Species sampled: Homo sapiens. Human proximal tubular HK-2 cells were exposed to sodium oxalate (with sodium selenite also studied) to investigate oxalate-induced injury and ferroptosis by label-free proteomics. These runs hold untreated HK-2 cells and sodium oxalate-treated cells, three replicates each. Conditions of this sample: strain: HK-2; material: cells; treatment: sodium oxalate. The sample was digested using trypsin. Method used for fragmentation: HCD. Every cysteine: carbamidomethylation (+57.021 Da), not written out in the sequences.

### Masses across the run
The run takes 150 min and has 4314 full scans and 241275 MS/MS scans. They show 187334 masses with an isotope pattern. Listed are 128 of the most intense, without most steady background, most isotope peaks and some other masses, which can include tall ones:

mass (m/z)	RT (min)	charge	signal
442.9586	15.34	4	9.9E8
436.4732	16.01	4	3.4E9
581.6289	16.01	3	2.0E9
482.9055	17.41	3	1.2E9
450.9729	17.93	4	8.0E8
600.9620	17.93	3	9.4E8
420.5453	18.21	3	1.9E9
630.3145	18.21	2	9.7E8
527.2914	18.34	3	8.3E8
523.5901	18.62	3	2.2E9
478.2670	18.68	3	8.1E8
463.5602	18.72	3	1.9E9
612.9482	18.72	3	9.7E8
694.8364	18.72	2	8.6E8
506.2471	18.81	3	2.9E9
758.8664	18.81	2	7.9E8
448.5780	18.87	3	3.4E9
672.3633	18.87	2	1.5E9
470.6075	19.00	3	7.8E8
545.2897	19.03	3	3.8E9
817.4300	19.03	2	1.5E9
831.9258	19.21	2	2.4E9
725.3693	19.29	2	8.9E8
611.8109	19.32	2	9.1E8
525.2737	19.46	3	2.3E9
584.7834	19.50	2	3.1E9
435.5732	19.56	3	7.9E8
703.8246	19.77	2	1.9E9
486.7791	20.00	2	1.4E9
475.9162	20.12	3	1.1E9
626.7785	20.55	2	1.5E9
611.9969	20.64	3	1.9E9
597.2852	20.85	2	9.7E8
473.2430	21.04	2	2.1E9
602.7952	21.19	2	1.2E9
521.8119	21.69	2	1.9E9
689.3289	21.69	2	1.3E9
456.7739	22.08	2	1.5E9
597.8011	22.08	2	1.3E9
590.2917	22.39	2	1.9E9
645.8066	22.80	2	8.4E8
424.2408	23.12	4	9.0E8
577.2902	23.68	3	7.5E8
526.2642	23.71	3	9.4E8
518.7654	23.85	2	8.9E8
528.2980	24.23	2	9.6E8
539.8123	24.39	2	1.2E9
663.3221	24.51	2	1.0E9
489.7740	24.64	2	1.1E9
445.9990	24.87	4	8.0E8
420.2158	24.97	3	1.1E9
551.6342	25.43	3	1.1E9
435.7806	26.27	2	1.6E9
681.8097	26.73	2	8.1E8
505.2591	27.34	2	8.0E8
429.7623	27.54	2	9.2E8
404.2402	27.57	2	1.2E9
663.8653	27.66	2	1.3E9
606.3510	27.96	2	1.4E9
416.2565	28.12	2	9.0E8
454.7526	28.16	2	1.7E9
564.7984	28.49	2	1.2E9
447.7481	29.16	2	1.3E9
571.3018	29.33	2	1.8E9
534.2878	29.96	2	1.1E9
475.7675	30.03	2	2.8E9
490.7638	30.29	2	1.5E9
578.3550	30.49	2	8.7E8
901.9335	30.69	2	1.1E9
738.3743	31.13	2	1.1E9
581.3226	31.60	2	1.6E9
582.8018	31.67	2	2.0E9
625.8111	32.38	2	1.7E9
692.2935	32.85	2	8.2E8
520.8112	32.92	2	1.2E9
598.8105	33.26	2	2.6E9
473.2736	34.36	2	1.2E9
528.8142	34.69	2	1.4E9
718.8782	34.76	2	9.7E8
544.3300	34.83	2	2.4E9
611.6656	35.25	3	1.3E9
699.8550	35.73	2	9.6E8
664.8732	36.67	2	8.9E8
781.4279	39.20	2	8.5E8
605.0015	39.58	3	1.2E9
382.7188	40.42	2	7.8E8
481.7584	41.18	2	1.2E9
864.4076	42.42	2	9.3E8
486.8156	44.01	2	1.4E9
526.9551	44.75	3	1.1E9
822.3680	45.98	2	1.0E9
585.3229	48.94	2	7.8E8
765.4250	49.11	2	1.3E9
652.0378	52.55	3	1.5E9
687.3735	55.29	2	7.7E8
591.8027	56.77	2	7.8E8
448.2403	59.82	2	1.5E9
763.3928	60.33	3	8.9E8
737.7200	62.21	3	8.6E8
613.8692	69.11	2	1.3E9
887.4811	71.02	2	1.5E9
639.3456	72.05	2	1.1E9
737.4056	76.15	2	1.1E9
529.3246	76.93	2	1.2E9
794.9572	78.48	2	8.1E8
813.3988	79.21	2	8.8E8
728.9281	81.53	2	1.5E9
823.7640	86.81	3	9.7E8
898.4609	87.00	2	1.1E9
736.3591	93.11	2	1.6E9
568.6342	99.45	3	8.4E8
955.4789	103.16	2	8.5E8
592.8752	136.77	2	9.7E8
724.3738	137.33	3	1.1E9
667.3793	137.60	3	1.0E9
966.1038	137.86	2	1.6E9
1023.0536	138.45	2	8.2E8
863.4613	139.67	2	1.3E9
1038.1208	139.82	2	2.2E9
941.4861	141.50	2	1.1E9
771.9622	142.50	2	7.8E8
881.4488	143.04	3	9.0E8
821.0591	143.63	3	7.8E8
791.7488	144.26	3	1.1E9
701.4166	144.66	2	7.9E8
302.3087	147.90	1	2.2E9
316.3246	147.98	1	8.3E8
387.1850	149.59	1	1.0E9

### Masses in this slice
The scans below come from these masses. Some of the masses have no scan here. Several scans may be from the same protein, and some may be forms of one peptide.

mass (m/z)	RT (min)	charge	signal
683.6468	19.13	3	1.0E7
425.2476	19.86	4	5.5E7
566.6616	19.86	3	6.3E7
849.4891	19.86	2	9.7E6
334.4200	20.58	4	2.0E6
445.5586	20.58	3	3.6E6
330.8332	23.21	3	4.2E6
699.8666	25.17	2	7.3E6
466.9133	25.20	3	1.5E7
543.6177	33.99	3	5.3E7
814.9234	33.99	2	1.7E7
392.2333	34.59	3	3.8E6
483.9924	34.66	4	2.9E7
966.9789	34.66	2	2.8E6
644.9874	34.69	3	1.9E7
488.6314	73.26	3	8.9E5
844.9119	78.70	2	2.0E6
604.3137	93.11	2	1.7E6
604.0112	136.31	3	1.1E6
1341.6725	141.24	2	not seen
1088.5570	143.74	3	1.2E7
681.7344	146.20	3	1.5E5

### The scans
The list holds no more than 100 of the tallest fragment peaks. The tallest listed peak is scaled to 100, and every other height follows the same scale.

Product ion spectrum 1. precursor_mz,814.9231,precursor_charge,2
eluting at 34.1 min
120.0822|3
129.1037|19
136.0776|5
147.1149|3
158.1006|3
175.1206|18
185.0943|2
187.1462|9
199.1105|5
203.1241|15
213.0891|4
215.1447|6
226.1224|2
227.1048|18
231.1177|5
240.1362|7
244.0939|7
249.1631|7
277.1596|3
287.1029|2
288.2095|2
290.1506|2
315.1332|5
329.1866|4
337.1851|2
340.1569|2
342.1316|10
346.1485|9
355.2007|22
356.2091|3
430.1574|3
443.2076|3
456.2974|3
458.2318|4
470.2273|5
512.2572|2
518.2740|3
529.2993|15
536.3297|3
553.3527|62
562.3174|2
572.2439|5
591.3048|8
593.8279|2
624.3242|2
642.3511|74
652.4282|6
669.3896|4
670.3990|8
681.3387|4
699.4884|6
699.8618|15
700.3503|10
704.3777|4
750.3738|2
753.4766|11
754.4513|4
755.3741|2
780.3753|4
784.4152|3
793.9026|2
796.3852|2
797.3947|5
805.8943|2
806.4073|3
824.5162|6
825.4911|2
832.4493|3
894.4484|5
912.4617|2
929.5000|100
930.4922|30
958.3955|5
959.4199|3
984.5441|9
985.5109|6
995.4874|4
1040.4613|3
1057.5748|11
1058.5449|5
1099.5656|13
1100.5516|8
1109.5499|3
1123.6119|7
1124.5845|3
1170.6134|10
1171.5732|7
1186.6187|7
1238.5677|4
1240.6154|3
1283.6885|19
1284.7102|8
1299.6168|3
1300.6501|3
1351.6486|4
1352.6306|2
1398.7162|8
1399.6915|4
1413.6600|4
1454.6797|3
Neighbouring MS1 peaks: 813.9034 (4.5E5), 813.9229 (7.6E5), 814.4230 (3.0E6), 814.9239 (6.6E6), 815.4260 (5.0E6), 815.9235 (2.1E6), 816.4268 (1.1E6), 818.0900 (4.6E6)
Fragment matches: 175.1206 is y1, 290.1506 is y2, 591.3048 is y5, 704.3777 is y6, 832.4493 is y7, 929.5000 is y8, 1057.5748 is y9, 529.2993 is y9 2+, 1186.6187 is y10, 593.8279 is y10 2+, 1283.6885 is y11, 642.3511 is y11 2+, 1398.7162 is y12, 699.8618 is y12 2+, 231.1177 is b2, 346.1485 is b3, 443.2076 is b4, 572.2439 is b5, 700.3503 is b6, 797.3947 is b7, 1454.6797 is b13, 912.4617 is y8-NH3, 780.3753 is b7-NH3, 203.1241 is a2, 805.8943 is p-H2O 2+, 806.4073 is p-NH3 2+, 185.0943 is internal DP-CO, 199.1105 is internal PE-CO, 213.0891 is internal DP, 226.1224 is internal PQ, 227.1048 is internal PE, 342.1316 is internal DPE, 355.2007 is internal PEK, 470.2273 is internal DPEK
Plausible peptides: {"MVDPEKPQLGMIDR": "very high, 99%"}
Probably co-isolated: TLNEADCATVPPAIR, charge 2, m/z 814.42; its peaks: 329.1866 is b3, 456.2974 is y4, 458.2318 is b4, 553.3527 is y5, 984.5441 is y9, 1099.5656 is y10

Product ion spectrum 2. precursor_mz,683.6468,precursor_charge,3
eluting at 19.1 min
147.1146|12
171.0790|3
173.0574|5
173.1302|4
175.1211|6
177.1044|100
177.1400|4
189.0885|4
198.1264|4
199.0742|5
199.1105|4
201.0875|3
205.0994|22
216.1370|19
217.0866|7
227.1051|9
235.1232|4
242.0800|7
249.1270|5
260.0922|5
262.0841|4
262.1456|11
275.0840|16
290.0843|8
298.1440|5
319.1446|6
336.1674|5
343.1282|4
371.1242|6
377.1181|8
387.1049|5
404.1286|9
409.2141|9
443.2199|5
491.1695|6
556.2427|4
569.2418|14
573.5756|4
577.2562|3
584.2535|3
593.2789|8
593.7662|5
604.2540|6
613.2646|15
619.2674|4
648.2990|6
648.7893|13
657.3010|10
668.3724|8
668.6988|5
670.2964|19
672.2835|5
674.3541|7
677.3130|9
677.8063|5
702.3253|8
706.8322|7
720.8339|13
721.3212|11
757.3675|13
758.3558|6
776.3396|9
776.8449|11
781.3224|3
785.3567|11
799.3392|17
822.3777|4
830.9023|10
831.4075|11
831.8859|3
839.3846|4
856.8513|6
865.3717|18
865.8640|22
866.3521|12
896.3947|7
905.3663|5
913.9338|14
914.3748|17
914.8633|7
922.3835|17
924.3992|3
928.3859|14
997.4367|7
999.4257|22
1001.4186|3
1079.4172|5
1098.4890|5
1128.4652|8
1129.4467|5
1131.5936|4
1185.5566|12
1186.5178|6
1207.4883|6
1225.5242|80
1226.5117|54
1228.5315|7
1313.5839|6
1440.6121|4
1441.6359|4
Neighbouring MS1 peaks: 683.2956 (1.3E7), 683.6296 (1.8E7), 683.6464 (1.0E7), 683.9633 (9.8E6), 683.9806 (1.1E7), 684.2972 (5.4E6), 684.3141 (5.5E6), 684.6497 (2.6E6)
Fragment matches: 175.1211 is y1, 443.2199 is y3, 702.3253 is y5, 839.3846 is y6, 896.3947 is y7, 997.4367 is y8, 1098.4890 is y9, 1185.5566 is y10, 593.2789 is y10 2+, 1313.5839 is y11, 657.3010 is y11 2+, 706.8322 is y12 2+, 757.3675 is y13 2+, 830.9023 is y14 2+, 173.0574 is b2, 260.0922 is b3, 584.2535 is y10-H2O 2+, 648.2990 is y11-H2O 2+, 648.7893 is y11-NH3 2+, 822.3777 is y14-NH3 2+, 242.0800 is b3-H2O, 371.1242 is b4-H2O, 831.4075 is y14 2+ isotope
Plausible peptides: {"GDSEFTVQSTTGHCVHMR": "high, 90%"}

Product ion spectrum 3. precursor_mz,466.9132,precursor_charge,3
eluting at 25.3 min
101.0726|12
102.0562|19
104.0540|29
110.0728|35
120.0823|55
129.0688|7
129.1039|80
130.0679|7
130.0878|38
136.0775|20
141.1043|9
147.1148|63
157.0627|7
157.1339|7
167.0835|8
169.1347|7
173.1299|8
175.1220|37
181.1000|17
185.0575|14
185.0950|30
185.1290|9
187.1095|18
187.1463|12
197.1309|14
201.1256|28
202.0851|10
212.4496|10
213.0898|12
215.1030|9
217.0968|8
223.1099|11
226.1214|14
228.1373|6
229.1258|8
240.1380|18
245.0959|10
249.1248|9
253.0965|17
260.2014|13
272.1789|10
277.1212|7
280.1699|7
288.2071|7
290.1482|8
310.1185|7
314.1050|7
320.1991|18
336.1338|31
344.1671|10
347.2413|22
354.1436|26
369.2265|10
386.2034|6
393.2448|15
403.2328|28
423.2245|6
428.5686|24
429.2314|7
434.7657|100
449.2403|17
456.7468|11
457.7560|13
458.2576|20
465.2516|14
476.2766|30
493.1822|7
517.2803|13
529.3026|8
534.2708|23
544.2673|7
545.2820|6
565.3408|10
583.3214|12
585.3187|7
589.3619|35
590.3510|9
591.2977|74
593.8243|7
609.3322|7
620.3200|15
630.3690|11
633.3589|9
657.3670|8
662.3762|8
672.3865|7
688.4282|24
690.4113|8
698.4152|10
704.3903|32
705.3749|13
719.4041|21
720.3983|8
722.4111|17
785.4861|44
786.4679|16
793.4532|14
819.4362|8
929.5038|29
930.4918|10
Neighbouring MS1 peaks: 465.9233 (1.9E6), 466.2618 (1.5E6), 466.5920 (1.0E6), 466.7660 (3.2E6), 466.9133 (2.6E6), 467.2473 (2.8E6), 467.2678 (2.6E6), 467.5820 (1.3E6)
Relative to scan 1, the neutral mass is about 230.11 Da lighter. Recurring here: scan 1's y1, y2, y5, y6, y8, y9 2+ and y10 2+. Shifted by that mass: that scan's b4 to 213.0898 (b2 here).
Fragment matches: 175.1220 is y1, 290.1482 is y2, 403.2328 is y3, 534.2708 is y4, 591.2977 is y5, 704.3903 is y6, 929.5038 is y8, 465.2516 is y8 2+, 529.3026 is y9 2+, 593.8243 is y10 2+, 428.5686 is y11 3+, 213.0898 is b2, 386.2034 is y3-NH3, 456.7468 is y8-NH3 2+, 585.3187 is y10-NH3 2+, 185.0950 is a2, 101.0726 is imm(Q), 102.0562 is imm(E), 104.0540 is imm(M)
Plausible peptides: {"DPEKPQLGMIDR": "very high, 99%"}

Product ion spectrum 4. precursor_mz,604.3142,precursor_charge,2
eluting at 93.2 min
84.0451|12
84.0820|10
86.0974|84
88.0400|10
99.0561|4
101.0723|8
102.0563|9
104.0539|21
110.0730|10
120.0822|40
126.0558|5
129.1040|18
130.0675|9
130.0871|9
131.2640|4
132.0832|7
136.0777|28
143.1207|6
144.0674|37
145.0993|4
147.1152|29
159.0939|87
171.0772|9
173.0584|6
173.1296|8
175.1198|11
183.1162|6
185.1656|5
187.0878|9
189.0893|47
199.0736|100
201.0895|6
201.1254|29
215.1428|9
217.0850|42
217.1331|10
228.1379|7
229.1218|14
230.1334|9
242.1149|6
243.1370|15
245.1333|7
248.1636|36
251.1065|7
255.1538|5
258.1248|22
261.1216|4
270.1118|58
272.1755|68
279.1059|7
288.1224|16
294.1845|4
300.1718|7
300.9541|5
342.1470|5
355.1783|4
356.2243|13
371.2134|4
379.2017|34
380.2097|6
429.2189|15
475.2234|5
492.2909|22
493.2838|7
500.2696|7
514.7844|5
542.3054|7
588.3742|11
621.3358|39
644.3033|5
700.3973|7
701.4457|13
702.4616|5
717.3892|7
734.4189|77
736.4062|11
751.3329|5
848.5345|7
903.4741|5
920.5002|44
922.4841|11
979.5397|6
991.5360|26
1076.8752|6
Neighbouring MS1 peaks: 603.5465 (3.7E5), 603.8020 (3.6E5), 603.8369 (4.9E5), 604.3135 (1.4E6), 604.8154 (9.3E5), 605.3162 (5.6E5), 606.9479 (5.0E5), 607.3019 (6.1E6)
Fragment matches: 147.1152 is y1, 248.1636 is y2, 379.2017 is y3, 492.2909 is y4, 621.3358 is y5, 734.4189 is y6, 920.5002 is y7, 991.5360 is y8, 217.0850 is b2, 288.1224 is b3, 129.1040 is y1-H2O, 130.0871 is y1-NH3, 717.3892 is y6-NH3, 903.4741 is y7-NH3, 199.0736 is b2-H2O, 270.1118 is b3-H2O, 88.0400 is a1, 189.0893 is a2, 215.1428 is internal LE-CO, 230.1334 is internal AW-CO, 243.1370 is internal LE, 245.1333 is internal IM, 258.1248 is internal AW, 300.1718 is internal WL, 356.2243 is internal LEI, 371.2134 is internal AWL, 429.2189 is internal WLE, 542.3054 is internal WLEI, 84.0451 is imm(E-H2O), 84.0820 is imm(K-NH3), 86.0974 is imm(L/I), 102.0563 is imm(E), 104.0539 is imm(M), 159.0939 is imm(W)
Plausible peptides: {"DTAWLEIMTK": "very high, 99%"}

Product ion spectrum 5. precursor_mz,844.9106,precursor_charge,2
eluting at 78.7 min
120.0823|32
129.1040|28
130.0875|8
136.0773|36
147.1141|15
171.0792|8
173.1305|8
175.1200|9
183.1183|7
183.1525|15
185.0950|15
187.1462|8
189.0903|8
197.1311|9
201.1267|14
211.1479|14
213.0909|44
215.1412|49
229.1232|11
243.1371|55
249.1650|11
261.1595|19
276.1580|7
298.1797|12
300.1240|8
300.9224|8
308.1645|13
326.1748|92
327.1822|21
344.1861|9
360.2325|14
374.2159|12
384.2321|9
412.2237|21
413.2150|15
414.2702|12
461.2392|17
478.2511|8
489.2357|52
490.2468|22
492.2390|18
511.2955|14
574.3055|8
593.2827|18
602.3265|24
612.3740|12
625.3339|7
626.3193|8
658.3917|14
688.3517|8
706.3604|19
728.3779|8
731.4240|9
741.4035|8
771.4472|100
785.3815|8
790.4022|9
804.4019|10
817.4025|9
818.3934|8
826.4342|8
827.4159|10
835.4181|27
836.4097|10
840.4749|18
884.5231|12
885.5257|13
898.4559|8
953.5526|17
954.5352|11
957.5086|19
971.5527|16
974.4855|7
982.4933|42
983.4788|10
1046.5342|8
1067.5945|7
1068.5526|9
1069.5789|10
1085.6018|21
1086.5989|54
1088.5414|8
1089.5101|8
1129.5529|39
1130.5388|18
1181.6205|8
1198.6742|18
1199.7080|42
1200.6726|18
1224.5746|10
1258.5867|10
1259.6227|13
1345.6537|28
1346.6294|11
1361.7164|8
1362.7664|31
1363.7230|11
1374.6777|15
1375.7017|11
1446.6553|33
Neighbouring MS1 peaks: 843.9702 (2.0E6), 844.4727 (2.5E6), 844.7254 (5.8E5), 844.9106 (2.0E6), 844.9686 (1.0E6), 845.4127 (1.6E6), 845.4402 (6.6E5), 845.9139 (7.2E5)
Fragment matches: 147.1141 is y1, 276.1580 is y2, 492.2390 is y4, 593.2827 is y5, 706.3604 is y6, 835.4181 is y7, 982.4933 is y8, 1129.5529 is y9, 1258.5867 is y10, 1345.6537 is y11, 1446.6553 is y12, 243.1371 is b2, 344.1861 is b3, 129.1040 is y1-H2O, 130.0875 is y1-NH3, 688.3517 is y6-H2O, 817.4025 is y7-H2O, 818.3934 is y7-NH3, 326.1748 is b3-H2O, 413.2150 is b4-H2O, 215.1412 is a2, 836.4097 is p-NH3 2+, 120.0823 is imm(F)
Plausible peptides: {"LETSEFFELTSEEK": "very high, 99%"}

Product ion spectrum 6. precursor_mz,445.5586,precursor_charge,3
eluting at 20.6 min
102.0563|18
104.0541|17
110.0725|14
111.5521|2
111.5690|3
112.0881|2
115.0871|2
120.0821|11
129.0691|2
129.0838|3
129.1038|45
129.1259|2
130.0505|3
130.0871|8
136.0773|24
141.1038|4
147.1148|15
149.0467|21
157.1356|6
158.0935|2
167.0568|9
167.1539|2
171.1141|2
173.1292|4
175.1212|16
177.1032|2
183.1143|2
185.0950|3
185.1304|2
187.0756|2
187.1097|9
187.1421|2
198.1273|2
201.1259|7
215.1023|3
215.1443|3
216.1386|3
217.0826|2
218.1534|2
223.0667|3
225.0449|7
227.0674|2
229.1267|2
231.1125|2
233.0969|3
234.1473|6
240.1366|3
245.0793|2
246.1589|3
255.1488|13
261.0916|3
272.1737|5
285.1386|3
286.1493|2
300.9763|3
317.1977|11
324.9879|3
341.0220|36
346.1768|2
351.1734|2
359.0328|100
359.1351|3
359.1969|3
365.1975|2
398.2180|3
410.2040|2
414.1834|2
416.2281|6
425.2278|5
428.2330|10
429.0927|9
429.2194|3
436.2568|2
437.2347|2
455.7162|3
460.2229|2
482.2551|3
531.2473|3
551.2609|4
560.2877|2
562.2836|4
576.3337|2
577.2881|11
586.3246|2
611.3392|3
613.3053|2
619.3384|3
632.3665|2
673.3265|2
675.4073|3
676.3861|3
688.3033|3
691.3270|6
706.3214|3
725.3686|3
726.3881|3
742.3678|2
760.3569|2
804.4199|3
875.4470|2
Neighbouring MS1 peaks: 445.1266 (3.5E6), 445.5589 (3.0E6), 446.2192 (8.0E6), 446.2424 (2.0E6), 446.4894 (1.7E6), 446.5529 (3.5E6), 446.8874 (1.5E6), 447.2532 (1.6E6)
Fragment matches: 147.1148 is y1, 425.2278 is y3, 562.2836 is y4, 691.3270 is y5, 804.4199 is y6, 875.4470 is y7, 216.1386 is b2, 531.2473 is b5, 455.7162 is b8 2+, 129.1038 is y1-H2O, 130.0871 is y1-NH3, 673.3265 is y5-H2O, 429.2194 is y7-H2O 2+, 551.2609 is y9-H2O 2+, 198.1273 is b2-H2O, 102.0563 is imm(E), 104.0541 is imm(M), 110.0725 is imm(H), 120.0821 is imm(F)
Plausible peptides: {"SKEDAIEHFMK": "high, 85%"}

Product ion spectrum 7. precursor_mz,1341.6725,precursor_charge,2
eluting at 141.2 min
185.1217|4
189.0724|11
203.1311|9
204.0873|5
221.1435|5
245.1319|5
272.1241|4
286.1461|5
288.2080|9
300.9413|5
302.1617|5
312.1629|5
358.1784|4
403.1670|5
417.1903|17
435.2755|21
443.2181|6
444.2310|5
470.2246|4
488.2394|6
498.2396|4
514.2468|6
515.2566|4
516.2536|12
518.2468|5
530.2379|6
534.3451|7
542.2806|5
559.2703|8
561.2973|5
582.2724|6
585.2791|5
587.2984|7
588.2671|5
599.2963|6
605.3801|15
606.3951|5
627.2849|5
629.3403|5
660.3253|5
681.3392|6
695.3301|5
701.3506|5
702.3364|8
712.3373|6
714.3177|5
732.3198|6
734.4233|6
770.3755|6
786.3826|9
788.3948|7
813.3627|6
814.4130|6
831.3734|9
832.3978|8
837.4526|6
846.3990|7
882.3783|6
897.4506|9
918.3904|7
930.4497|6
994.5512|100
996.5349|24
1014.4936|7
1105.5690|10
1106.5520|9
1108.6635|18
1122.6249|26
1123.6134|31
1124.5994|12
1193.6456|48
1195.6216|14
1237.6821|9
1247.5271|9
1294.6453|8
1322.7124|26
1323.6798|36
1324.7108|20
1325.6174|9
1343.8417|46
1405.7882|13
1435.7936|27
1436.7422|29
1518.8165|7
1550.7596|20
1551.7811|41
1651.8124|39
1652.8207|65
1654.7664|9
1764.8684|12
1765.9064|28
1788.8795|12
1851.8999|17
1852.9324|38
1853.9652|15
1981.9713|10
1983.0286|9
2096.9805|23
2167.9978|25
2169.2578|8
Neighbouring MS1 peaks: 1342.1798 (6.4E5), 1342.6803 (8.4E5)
Fragment matches: 288.2080 is y2, 435.2755 is y3, 534.3451 is y4, 605.3801 is y5, 734.4233 is y6, 994.5512 is y8, 1122.6249 is y9, 1193.6456 is y10, 1322.7124 is y11, 1435.7936 is y12, 1550.7596 is y13, 1651.8124 is y14, 189.0724 is b2, 302.1617 is b3, 417.1903 is b4, 516.2536 is b5, 587.2984 is b6, 831.3734 is b8, 918.3904 is b9, 1247.5271 is b12, 1105.5690 is y9-NH3, 498.2396 is b5-H2O, 813.3627 is b8-H2O, 1652.8207 is y14 isotope
Plausible peptides: {"GMLDVADESLTDLEAQPYEAVFLR": "very high, 99%"}

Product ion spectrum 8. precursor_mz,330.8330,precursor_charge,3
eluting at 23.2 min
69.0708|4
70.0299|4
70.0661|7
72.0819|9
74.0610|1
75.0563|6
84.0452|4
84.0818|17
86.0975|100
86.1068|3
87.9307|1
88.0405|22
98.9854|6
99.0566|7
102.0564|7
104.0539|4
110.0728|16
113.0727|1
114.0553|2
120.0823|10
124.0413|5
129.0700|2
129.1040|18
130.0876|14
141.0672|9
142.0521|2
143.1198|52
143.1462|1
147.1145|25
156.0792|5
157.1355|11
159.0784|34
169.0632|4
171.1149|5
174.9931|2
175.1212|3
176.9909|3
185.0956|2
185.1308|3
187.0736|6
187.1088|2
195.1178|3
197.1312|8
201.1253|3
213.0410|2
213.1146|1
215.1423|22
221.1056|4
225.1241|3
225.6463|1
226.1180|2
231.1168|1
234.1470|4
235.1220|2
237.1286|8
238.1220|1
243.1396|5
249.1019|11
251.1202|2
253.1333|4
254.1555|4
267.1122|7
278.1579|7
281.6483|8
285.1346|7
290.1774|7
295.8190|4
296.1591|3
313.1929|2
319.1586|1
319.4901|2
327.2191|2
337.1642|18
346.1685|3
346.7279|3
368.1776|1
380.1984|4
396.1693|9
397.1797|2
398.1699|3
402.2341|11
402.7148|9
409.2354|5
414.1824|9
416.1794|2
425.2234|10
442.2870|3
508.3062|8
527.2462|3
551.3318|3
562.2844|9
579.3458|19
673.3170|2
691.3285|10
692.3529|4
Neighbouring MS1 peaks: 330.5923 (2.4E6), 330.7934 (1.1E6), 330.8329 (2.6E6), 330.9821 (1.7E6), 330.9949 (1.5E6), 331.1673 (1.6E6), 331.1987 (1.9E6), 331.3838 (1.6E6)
Against scan 6, the neutral mass is about 344.18 Da lighter. The peaks in common include scan 6's y1, y3, y4 and y5. Shifted by that mass: that scan's b5 to 187.0736 (b2 here).
Fragment matches: 147.1145 is y1, 74.0610 is y1 2+, 278.1579 is y2, 425.2234 is y3, 213.1146 is y3 2+, 562.2844 is y4, 281.6483 is y4 2+, 691.3285 is y5, 346.1685 is y5 2+, 231.1168 is y5 3+, 402.7148 is y6 2+, 187.0736 is b2, 129.1040 is y1-H2O, 130.0876 is y1-NH3, 673.3170 is y5-H2O, 337.1642 is y5-H2O 2+, 169.0632 is b2-H2O, 88.0405 is a1, 159.0784 is a2, 157.1355 is internal AI-CO, 185.1308 is internal AI, 249.1019 is internal EH-H2O, 267.1122 is internal EH, 380.1984 is internal IEH, 396.1693 is internal EHF-H2O, 414.1824 is internal EHF, 416.1794 is internal HFM, 84.0452 is imm(E-H2O), 84.0818 is imm(K-NH3), 86.0975 is imm(L/I), 102.0564 is imm(E), 104.0539 is imm(M), 110.0728 is imm(H), 120.0823 is imm(F)
Plausible peptides: {"DAIEHFMK": "very high, 99%"}

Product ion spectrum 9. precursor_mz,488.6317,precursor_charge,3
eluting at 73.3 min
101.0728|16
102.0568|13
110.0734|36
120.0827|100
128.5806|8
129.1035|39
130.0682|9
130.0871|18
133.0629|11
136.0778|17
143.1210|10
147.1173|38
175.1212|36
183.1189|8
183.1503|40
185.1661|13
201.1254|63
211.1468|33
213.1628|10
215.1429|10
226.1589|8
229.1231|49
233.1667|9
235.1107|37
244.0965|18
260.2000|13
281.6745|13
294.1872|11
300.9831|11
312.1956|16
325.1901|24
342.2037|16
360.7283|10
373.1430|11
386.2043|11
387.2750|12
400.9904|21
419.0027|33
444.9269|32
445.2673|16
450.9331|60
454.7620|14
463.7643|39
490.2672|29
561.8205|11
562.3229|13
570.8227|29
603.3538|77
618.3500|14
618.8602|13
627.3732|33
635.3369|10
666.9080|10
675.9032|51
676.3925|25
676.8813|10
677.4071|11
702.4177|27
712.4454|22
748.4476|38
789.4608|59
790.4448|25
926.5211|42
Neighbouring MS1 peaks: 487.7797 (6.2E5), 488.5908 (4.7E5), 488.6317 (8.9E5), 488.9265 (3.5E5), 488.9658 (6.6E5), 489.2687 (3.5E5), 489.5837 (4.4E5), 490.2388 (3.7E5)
Fragment matches: 175.1212 is y1, 387.2750 is y3, 603.3538 is y5, 702.4177 is y6, 789.4608 is y7, 926.5211 is y8, 463.7643 is y8 2+, 570.8227 is y10 2+, 627.3732 is y11 2+, 675.9032 is y12 2+, 450.9331 is y12 3+, 211.1468 is b2, 454.7620 is y8-H2O 2+, 561.8205 is y10-H2O 2+, 562.3229 is y10-NH3 2+, 618.8602 is y11-NH3 2+, 183.1503 is a2, 294.1872 is internal PLT-H2O, 312.1956 is internal PLT, 342.2037 is internal ELV, 102.0568 is imm(E), 110.0734 is imm(H)
Plausible peptides: {"IPLTLHSVSELVR": "very high, 99%"}

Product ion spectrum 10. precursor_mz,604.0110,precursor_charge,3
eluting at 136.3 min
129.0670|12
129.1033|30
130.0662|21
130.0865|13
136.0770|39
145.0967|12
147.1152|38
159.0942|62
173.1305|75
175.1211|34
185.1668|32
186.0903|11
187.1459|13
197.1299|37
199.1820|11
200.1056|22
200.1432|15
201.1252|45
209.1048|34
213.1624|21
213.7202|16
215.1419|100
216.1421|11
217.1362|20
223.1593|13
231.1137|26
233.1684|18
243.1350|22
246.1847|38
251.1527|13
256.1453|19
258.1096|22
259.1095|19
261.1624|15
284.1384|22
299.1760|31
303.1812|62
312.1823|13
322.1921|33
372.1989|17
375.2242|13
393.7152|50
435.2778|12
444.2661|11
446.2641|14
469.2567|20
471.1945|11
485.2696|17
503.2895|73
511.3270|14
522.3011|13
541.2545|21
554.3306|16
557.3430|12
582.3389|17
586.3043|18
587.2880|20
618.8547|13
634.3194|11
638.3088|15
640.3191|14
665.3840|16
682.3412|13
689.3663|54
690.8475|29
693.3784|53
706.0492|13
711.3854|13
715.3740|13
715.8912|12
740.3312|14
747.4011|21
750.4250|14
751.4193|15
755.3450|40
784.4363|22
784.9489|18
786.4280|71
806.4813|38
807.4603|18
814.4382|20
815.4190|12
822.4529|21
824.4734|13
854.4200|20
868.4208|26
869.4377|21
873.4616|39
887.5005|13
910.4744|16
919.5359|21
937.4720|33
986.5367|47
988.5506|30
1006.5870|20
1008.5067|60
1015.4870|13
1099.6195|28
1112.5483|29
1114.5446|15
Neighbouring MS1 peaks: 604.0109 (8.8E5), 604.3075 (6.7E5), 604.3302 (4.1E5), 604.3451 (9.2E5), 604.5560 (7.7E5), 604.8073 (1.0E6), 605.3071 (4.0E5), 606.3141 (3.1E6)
Fragment matches: 147.1152 is y1, 246.1847 is y2, 375.2242 is y3, 446.2641 is y4, 689.3663 is y6, 786.4280 is y7, 393.7152 is y7 2+, 873.4616 is y8, 986.5367 is y9, 1099.6195 is y10, 618.8547 is y11 2+, 784.4363 is y14 2+, 243.1350 is b2, 503.2895 is b4, 711.3854 is b6, 824.4734 is b7, 129.1033 is y1-H2O, 130.0865 is y1-NH3, 372.1989 is b3-H2O, 693.3784 is b6-H2O, 919.5359 is b8-H2O, 1006.5870 is b9-H2O, 215.1419 is a2, 258.1096 is internal GAE, 322.1921 is internal LAH, 435.2778 is internal LAHI, 469.2567 is internal FLAH, 159.0942 is imm(W)
Plausible peptides: {"ELFLAHILSPWGAEVK": "very high, 99%"}

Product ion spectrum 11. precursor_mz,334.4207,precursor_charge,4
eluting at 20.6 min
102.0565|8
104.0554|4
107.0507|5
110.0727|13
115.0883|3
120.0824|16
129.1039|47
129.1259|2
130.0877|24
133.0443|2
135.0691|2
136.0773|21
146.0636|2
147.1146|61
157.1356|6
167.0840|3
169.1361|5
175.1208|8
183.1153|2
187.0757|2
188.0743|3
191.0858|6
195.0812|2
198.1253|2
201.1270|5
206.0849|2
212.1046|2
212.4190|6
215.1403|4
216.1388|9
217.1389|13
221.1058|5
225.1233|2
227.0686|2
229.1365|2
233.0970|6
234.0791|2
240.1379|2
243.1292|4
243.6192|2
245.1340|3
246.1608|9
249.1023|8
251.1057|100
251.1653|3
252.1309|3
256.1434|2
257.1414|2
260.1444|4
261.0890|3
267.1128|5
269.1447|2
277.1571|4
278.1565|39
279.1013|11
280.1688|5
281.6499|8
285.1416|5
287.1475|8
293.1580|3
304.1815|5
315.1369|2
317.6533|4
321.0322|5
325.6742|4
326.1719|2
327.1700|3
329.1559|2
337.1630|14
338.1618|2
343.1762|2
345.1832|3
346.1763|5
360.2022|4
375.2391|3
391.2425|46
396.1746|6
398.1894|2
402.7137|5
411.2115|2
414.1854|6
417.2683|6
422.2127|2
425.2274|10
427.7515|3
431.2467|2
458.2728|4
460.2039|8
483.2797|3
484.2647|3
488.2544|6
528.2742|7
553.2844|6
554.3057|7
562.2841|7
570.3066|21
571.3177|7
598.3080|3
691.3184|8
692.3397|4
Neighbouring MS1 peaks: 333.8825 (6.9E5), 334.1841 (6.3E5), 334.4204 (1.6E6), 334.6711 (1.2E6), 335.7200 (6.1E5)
The same neutral mass as scan 6, at another charge and at about the same time. Shared peaks include scan 6's b2, y1, y3, y4 and y5.
Fragment matches: 147.1146 is y1, 278.1565 is y2, 425.2274 is y3, 562.2841 is y4, 281.6499 is y4 2+, 691.3184 is y5, 402.7137 is y6 2+, 216.1388 is b2, 345.1832 is b3, 460.2039 is b4, 129.1039 is y1-H2O, 130.0877 is y1-NH3, 260.1444 is y2-H2O, 337.1630 is y5-H2O 2+, 198.1253 is b2-H2O, 327.1700 is b3-H2O, 396.1746 is internal EHF-H2O, 414.1854 is internal EHF, 102.0565 is imm(E), 104.0554 is imm(M), 110.0727 is imm(H), 120.0824 is imm(F)
Plausible peptides: {"SKEDAIEHFMK": "very high, 99%"}

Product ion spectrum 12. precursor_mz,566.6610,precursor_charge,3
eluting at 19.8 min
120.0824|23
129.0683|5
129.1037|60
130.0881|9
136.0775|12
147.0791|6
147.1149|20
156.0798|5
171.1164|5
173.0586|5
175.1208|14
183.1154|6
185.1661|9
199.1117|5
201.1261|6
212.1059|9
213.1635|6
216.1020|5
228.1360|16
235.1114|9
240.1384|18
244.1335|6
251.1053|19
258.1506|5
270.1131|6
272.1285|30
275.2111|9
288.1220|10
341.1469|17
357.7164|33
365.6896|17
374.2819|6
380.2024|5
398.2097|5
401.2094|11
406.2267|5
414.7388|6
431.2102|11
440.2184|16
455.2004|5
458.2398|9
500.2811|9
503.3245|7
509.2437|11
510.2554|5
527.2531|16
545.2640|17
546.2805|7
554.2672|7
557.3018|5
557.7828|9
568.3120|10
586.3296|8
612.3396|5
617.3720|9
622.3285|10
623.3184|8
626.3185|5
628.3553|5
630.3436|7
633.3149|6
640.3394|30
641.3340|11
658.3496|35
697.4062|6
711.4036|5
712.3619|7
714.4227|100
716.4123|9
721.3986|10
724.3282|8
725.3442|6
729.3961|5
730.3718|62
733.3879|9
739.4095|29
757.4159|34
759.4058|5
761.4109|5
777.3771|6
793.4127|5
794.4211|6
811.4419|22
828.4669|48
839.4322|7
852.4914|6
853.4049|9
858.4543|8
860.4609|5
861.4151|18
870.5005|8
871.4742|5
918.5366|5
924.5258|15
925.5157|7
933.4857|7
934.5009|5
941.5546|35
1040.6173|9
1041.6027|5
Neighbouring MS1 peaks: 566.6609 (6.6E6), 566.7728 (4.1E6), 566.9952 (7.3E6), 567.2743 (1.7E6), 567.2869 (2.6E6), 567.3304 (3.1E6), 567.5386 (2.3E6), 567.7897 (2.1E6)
Fragment matches: 147.1149 is y1, 458.2398 is y4, 586.3296 is y5, 828.4669 is y7, 414.7388 is y7 2+, 941.5546 is y8, 201.1261 is b2, 757.4159 is b7, 870.5005 is b8, 129.1037 is y1-H2O, 130.0881 is y1-NH3, 811.4419 is y7-NH3, 406.2267 is y7-NH3 2+, 924.5258 is y8-NH3, 183.1154 is b2-H2O, 626.3185 is b6-H2O, 739.4095 is b7-H2O, 852.4914 is b8-H2O
Plausible peptides: {"SLLSDQILELKSSHK": "high, 85%"}

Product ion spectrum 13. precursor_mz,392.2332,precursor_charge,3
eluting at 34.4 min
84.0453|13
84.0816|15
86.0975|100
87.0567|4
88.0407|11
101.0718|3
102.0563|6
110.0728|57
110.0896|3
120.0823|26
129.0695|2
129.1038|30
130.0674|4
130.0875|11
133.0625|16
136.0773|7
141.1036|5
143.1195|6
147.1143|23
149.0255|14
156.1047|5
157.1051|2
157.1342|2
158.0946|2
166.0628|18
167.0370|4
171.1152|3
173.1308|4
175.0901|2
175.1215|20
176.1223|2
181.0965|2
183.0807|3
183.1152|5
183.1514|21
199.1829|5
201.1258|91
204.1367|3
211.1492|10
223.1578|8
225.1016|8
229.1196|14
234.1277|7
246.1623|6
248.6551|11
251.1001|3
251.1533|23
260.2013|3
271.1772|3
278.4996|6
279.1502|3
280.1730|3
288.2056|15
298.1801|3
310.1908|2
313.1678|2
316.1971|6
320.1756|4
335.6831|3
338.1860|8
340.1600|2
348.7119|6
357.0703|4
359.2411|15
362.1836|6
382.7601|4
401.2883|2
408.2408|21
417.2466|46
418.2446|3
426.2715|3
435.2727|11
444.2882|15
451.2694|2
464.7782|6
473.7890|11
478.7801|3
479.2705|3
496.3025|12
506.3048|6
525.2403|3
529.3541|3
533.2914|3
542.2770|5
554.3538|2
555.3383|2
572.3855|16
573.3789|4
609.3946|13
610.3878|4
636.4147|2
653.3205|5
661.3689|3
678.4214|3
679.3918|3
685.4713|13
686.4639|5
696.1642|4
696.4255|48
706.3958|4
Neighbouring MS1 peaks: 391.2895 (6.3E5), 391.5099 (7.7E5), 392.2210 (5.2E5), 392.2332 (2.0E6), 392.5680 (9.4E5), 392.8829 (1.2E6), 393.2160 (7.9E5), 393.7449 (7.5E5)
Fragment matches: 175.1215 is y1, 246.1623 is y2, 359.2411 is y3, 496.3025 is y4, 248.6551 is y4 2+, 609.3946 is y5, 696.4255 is y6, 348.7119 is y6 2+, 417.2466 is y7 2+, 278.4996 is y7 3+, 473.7890 is y8 2+, 316.1971 is y8 3+, 229.1196 is b2, 479.2705 is b4, 158.0946 is y1-NH3, 678.4214 is y6-H2O, 679.3918 is y6-NH3, 408.2408 is y7-H2O 2+, 464.7782 is y8-H2O 2+, 661.3689 is b6-H2O, 88.0407 is a1, 201.1258 is a2, 451.2694 is a4, 223.1578 is internal IH-CO, 225.1016 is internal HS, 251.1533 is internal IH, 320.1756 is internal IHS-H2O, 338.1860 is internal IHS, 86.0975 is imm(L/I), 110.0728 is imm(H)
Plausible peptides: {"DIIHSIHLAR": "very high, 99%"}

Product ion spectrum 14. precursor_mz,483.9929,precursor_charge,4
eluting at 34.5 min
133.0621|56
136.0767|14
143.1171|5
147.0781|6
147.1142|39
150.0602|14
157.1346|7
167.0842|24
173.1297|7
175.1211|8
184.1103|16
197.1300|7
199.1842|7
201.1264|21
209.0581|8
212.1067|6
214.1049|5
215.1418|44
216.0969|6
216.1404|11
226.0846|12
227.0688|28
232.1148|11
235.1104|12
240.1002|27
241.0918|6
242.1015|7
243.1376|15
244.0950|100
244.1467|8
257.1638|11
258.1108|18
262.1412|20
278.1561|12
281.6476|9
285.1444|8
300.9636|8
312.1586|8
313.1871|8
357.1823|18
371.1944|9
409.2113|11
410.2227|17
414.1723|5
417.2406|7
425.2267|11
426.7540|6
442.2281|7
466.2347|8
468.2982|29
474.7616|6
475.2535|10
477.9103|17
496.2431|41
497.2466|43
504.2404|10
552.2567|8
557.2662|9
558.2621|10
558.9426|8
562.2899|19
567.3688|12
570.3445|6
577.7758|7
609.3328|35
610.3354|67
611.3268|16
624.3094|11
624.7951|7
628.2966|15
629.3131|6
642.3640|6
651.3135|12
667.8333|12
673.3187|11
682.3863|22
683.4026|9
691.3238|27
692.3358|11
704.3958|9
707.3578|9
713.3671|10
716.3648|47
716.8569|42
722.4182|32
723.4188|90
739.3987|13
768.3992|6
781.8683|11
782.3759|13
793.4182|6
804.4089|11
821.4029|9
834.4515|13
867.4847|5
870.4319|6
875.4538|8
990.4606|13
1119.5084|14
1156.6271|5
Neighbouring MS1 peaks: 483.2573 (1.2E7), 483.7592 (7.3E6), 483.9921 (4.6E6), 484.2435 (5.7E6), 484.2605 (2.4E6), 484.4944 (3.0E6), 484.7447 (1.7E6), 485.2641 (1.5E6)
Relative to scan 6, the neutral mass is about 598.29 Da heavier. The peaks in common include that scan's y1, y3, y4, y5, y6 and y7.
Fragment matches: 147.1142 is y1, 278.1561 is y2, 425.2267 is y3, 562.2899 is y4, 281.6476 is y4 2+, 691.3238 is y5, 804.4089 is y6, 875.4538 is y7, 990.4606 is y8, 1119.5084 is y9, 624.3094 is y10 2+, 667.8333 is y11 2+, 716.3648 is y12 2+, 477.9103 is y12 3+, 781.8683 is y13 2+, 243.1376 is b2, 371.1944 is b3, 673.3187 is y5-H2O, 707.3578 is y12-H2O 2+, 215.1418 is a2, 782.3759 is y13 2+ isotope
Plausible peptides: {"LEQMPSKEDAIEHFMK": "very high, 99%"}

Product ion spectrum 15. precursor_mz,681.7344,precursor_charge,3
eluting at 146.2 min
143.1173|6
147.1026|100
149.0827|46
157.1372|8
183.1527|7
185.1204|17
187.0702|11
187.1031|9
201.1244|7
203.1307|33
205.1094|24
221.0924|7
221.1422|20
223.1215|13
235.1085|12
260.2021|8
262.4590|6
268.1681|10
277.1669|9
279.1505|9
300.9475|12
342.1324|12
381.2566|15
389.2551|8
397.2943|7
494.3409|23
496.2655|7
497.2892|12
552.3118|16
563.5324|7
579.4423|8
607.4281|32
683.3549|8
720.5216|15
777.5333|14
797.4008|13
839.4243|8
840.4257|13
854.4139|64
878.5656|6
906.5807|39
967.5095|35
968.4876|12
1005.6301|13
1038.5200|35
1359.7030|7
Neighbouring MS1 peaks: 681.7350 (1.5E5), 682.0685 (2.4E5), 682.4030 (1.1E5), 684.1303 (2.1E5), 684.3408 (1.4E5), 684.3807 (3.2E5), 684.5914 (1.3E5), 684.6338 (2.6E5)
Fragment matches: 260.2021 is y2, 552.3118 is y4, 683.3549 is y5, 797.4008 is y6, 854.4139 is y7, 967.5095 is y8, 268.1681 is b3, 381.2566 is b4, 494.3409 is b5, 607.4281 is b6, 720.5216 is b7, 777.5333 is b8, 906.5807 is b9, 183.1527 is a2
Plausible peptides: {"PIGLILLGEVALGNMYELK": "very high, 99%"}

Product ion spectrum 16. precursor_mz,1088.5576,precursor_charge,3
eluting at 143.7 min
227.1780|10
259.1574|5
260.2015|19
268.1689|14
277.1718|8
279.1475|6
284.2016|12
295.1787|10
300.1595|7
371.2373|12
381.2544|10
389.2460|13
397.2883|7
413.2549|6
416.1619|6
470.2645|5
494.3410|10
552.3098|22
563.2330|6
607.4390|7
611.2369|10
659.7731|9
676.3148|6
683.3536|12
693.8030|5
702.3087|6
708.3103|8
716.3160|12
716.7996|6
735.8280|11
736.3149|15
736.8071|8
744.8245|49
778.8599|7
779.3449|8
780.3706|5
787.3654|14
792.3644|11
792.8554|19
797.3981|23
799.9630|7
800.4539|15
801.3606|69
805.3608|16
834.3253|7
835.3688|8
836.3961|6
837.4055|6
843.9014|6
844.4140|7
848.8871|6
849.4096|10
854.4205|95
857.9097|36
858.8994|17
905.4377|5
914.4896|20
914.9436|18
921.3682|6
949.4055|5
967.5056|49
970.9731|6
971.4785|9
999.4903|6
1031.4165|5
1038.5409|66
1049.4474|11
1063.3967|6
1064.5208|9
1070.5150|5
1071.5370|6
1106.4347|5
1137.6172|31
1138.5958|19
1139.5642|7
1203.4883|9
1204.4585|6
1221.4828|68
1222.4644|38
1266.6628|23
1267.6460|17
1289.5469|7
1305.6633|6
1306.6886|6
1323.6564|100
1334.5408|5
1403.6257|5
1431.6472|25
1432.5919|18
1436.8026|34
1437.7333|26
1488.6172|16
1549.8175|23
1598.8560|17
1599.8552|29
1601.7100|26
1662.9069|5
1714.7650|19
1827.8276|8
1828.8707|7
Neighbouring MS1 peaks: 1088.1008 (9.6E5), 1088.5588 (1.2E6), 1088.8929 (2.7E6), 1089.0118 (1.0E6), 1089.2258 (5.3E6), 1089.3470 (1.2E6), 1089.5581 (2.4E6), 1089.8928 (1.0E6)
Against scan 15, the neutral mass is about 1220.47 Da heavier. The peaks in common include that scan's y2, y4, y5, y6, y7 and y8. Moved by the same mass: scan 15's b3 to 1488.6172 (b14 here), b4 to 1601.7100 (b15 here).
Fragment matches: 260.2015 is y2, 389.2460 is y3, 552.3098 is y4, 683.3536 is y5, 797.3981 is y6, 854.4205 is y7, 967.5056 is y8, 1038.5409 is y9, 1137.6172 is y10, 1266.6628 is y11, 1323.6564 is y12, 1549.8175 is y14, 1662.9069 is y15, 834.3253 is b7, 921.3682 is b8, 1106.4347 is b10, 1221.4828 is b11, 611.2369 is b11 2+, 659.7731 is b12 2+, 716.3160 is b13 2+, 1488.6172 is b14, 744.8245 is b14 2+, 1601.7100 is b15, 801.3606 is b15 2+, 1714.7650 is b16, 857.9097 is b16 2+, 970.9731 is b18 2+, 999.4903 is b19 2+, 371.2373 is y3-H2O, 780.3706 is y6-NH3, 836.3961 is y7-H2O, 837.4055 is y7-NH3, 1305.6633 is y12-H2O, 1031.4165 is b9-H2O, 1204.4585 is b11-NH3, 735.8280 is b14-H2O 2+, 736.3149 is b14-NH3 2+, 792.3644 is b15-H2O 2+, 792.8554 is b15-NH3 2+, 848.8871 is b16-H2O 2+, 849.4096 is b16-NH3 2+, 905.4377 is b17-H2O 2+, 227.1780 is internal LI, 268.1689 is internal PIG, 284.2016 is internal IGL, 300.1595 is internal LGE, 381.2544 is internal PIGL, 397.2883 is internal IGLI, 494.3410 is internal PIGLI, 971.4785 is b18 2+ isotope
Plausible peptides: {"SANYCHTSQGDPIGLILLGEVALGNMYELK": "very high, 99%"}

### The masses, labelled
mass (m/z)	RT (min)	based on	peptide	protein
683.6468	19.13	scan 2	GDSEFTVQSTTGHCVHMR	HNRNPF
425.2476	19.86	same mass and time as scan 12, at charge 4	SLLSDQILELKSSHK	NIN
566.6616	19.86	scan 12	SLLSDQILELKSSHK	NIN
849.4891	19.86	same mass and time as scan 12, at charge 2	SLLSDQILELKSSHK	NIN
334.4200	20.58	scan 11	SKEDAIEHFMK	PARP1
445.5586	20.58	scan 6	SKEDAIEHFMK	PARP1
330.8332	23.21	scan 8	DAIEHFMK	PARP1
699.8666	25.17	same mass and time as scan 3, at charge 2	DPEKPQLGMIDR	PARP1
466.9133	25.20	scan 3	DPEKPQLGMIDR	PARP1
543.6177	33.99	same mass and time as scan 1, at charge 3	MVDPEKPQLGMIDR	PARP1
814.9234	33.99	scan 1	MVDPEKPQLGMIDR	PARP1
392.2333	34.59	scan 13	DIIHSIHLAR	BAZ1B
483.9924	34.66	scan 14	LEQMPSKEDAIEHFMK	PARP1
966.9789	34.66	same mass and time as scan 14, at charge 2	LEQMPSKEDAIEHFMK	PARP1
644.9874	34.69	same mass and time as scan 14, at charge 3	LEQMPSKEDAIEHFMK	PARP1
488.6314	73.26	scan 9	IPLTLHSVSELVR	BAZ1B
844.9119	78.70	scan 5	LETSEFFELTSEEK	BAZ1B
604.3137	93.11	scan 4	DTAWLEIMTK	BAZ1B
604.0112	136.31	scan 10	ELFLAHILSPWGAEVK	PARP1
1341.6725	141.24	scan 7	GMLDVADESLTDLEAQPYEAVFLR	P3H4
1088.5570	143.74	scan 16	SANYCHTSQGDPIGLILLGEVALGNMYELK	PARP1
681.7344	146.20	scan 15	PIGLILLGEVALGNMYELK	PARP1

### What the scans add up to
- Scans 1, 3, 6, 8, 10, 11, 14, 15 and 16: 8 peptides of Poly [ADP-ribose] polymerase 1 (PARP1, P09874). These scans cover residues 143-156, 471-486, 601-616 and 904-933 of its 1014 residues.
- Scans 4, 5, 9 and 13: 4 peptides of Tyrosine-protein kinase BAZ1B (BAZ1B, Q9UIG0). These scans cover residues 104-113, 681-693, 732-745 and 1027-1036 of its 1483 residues.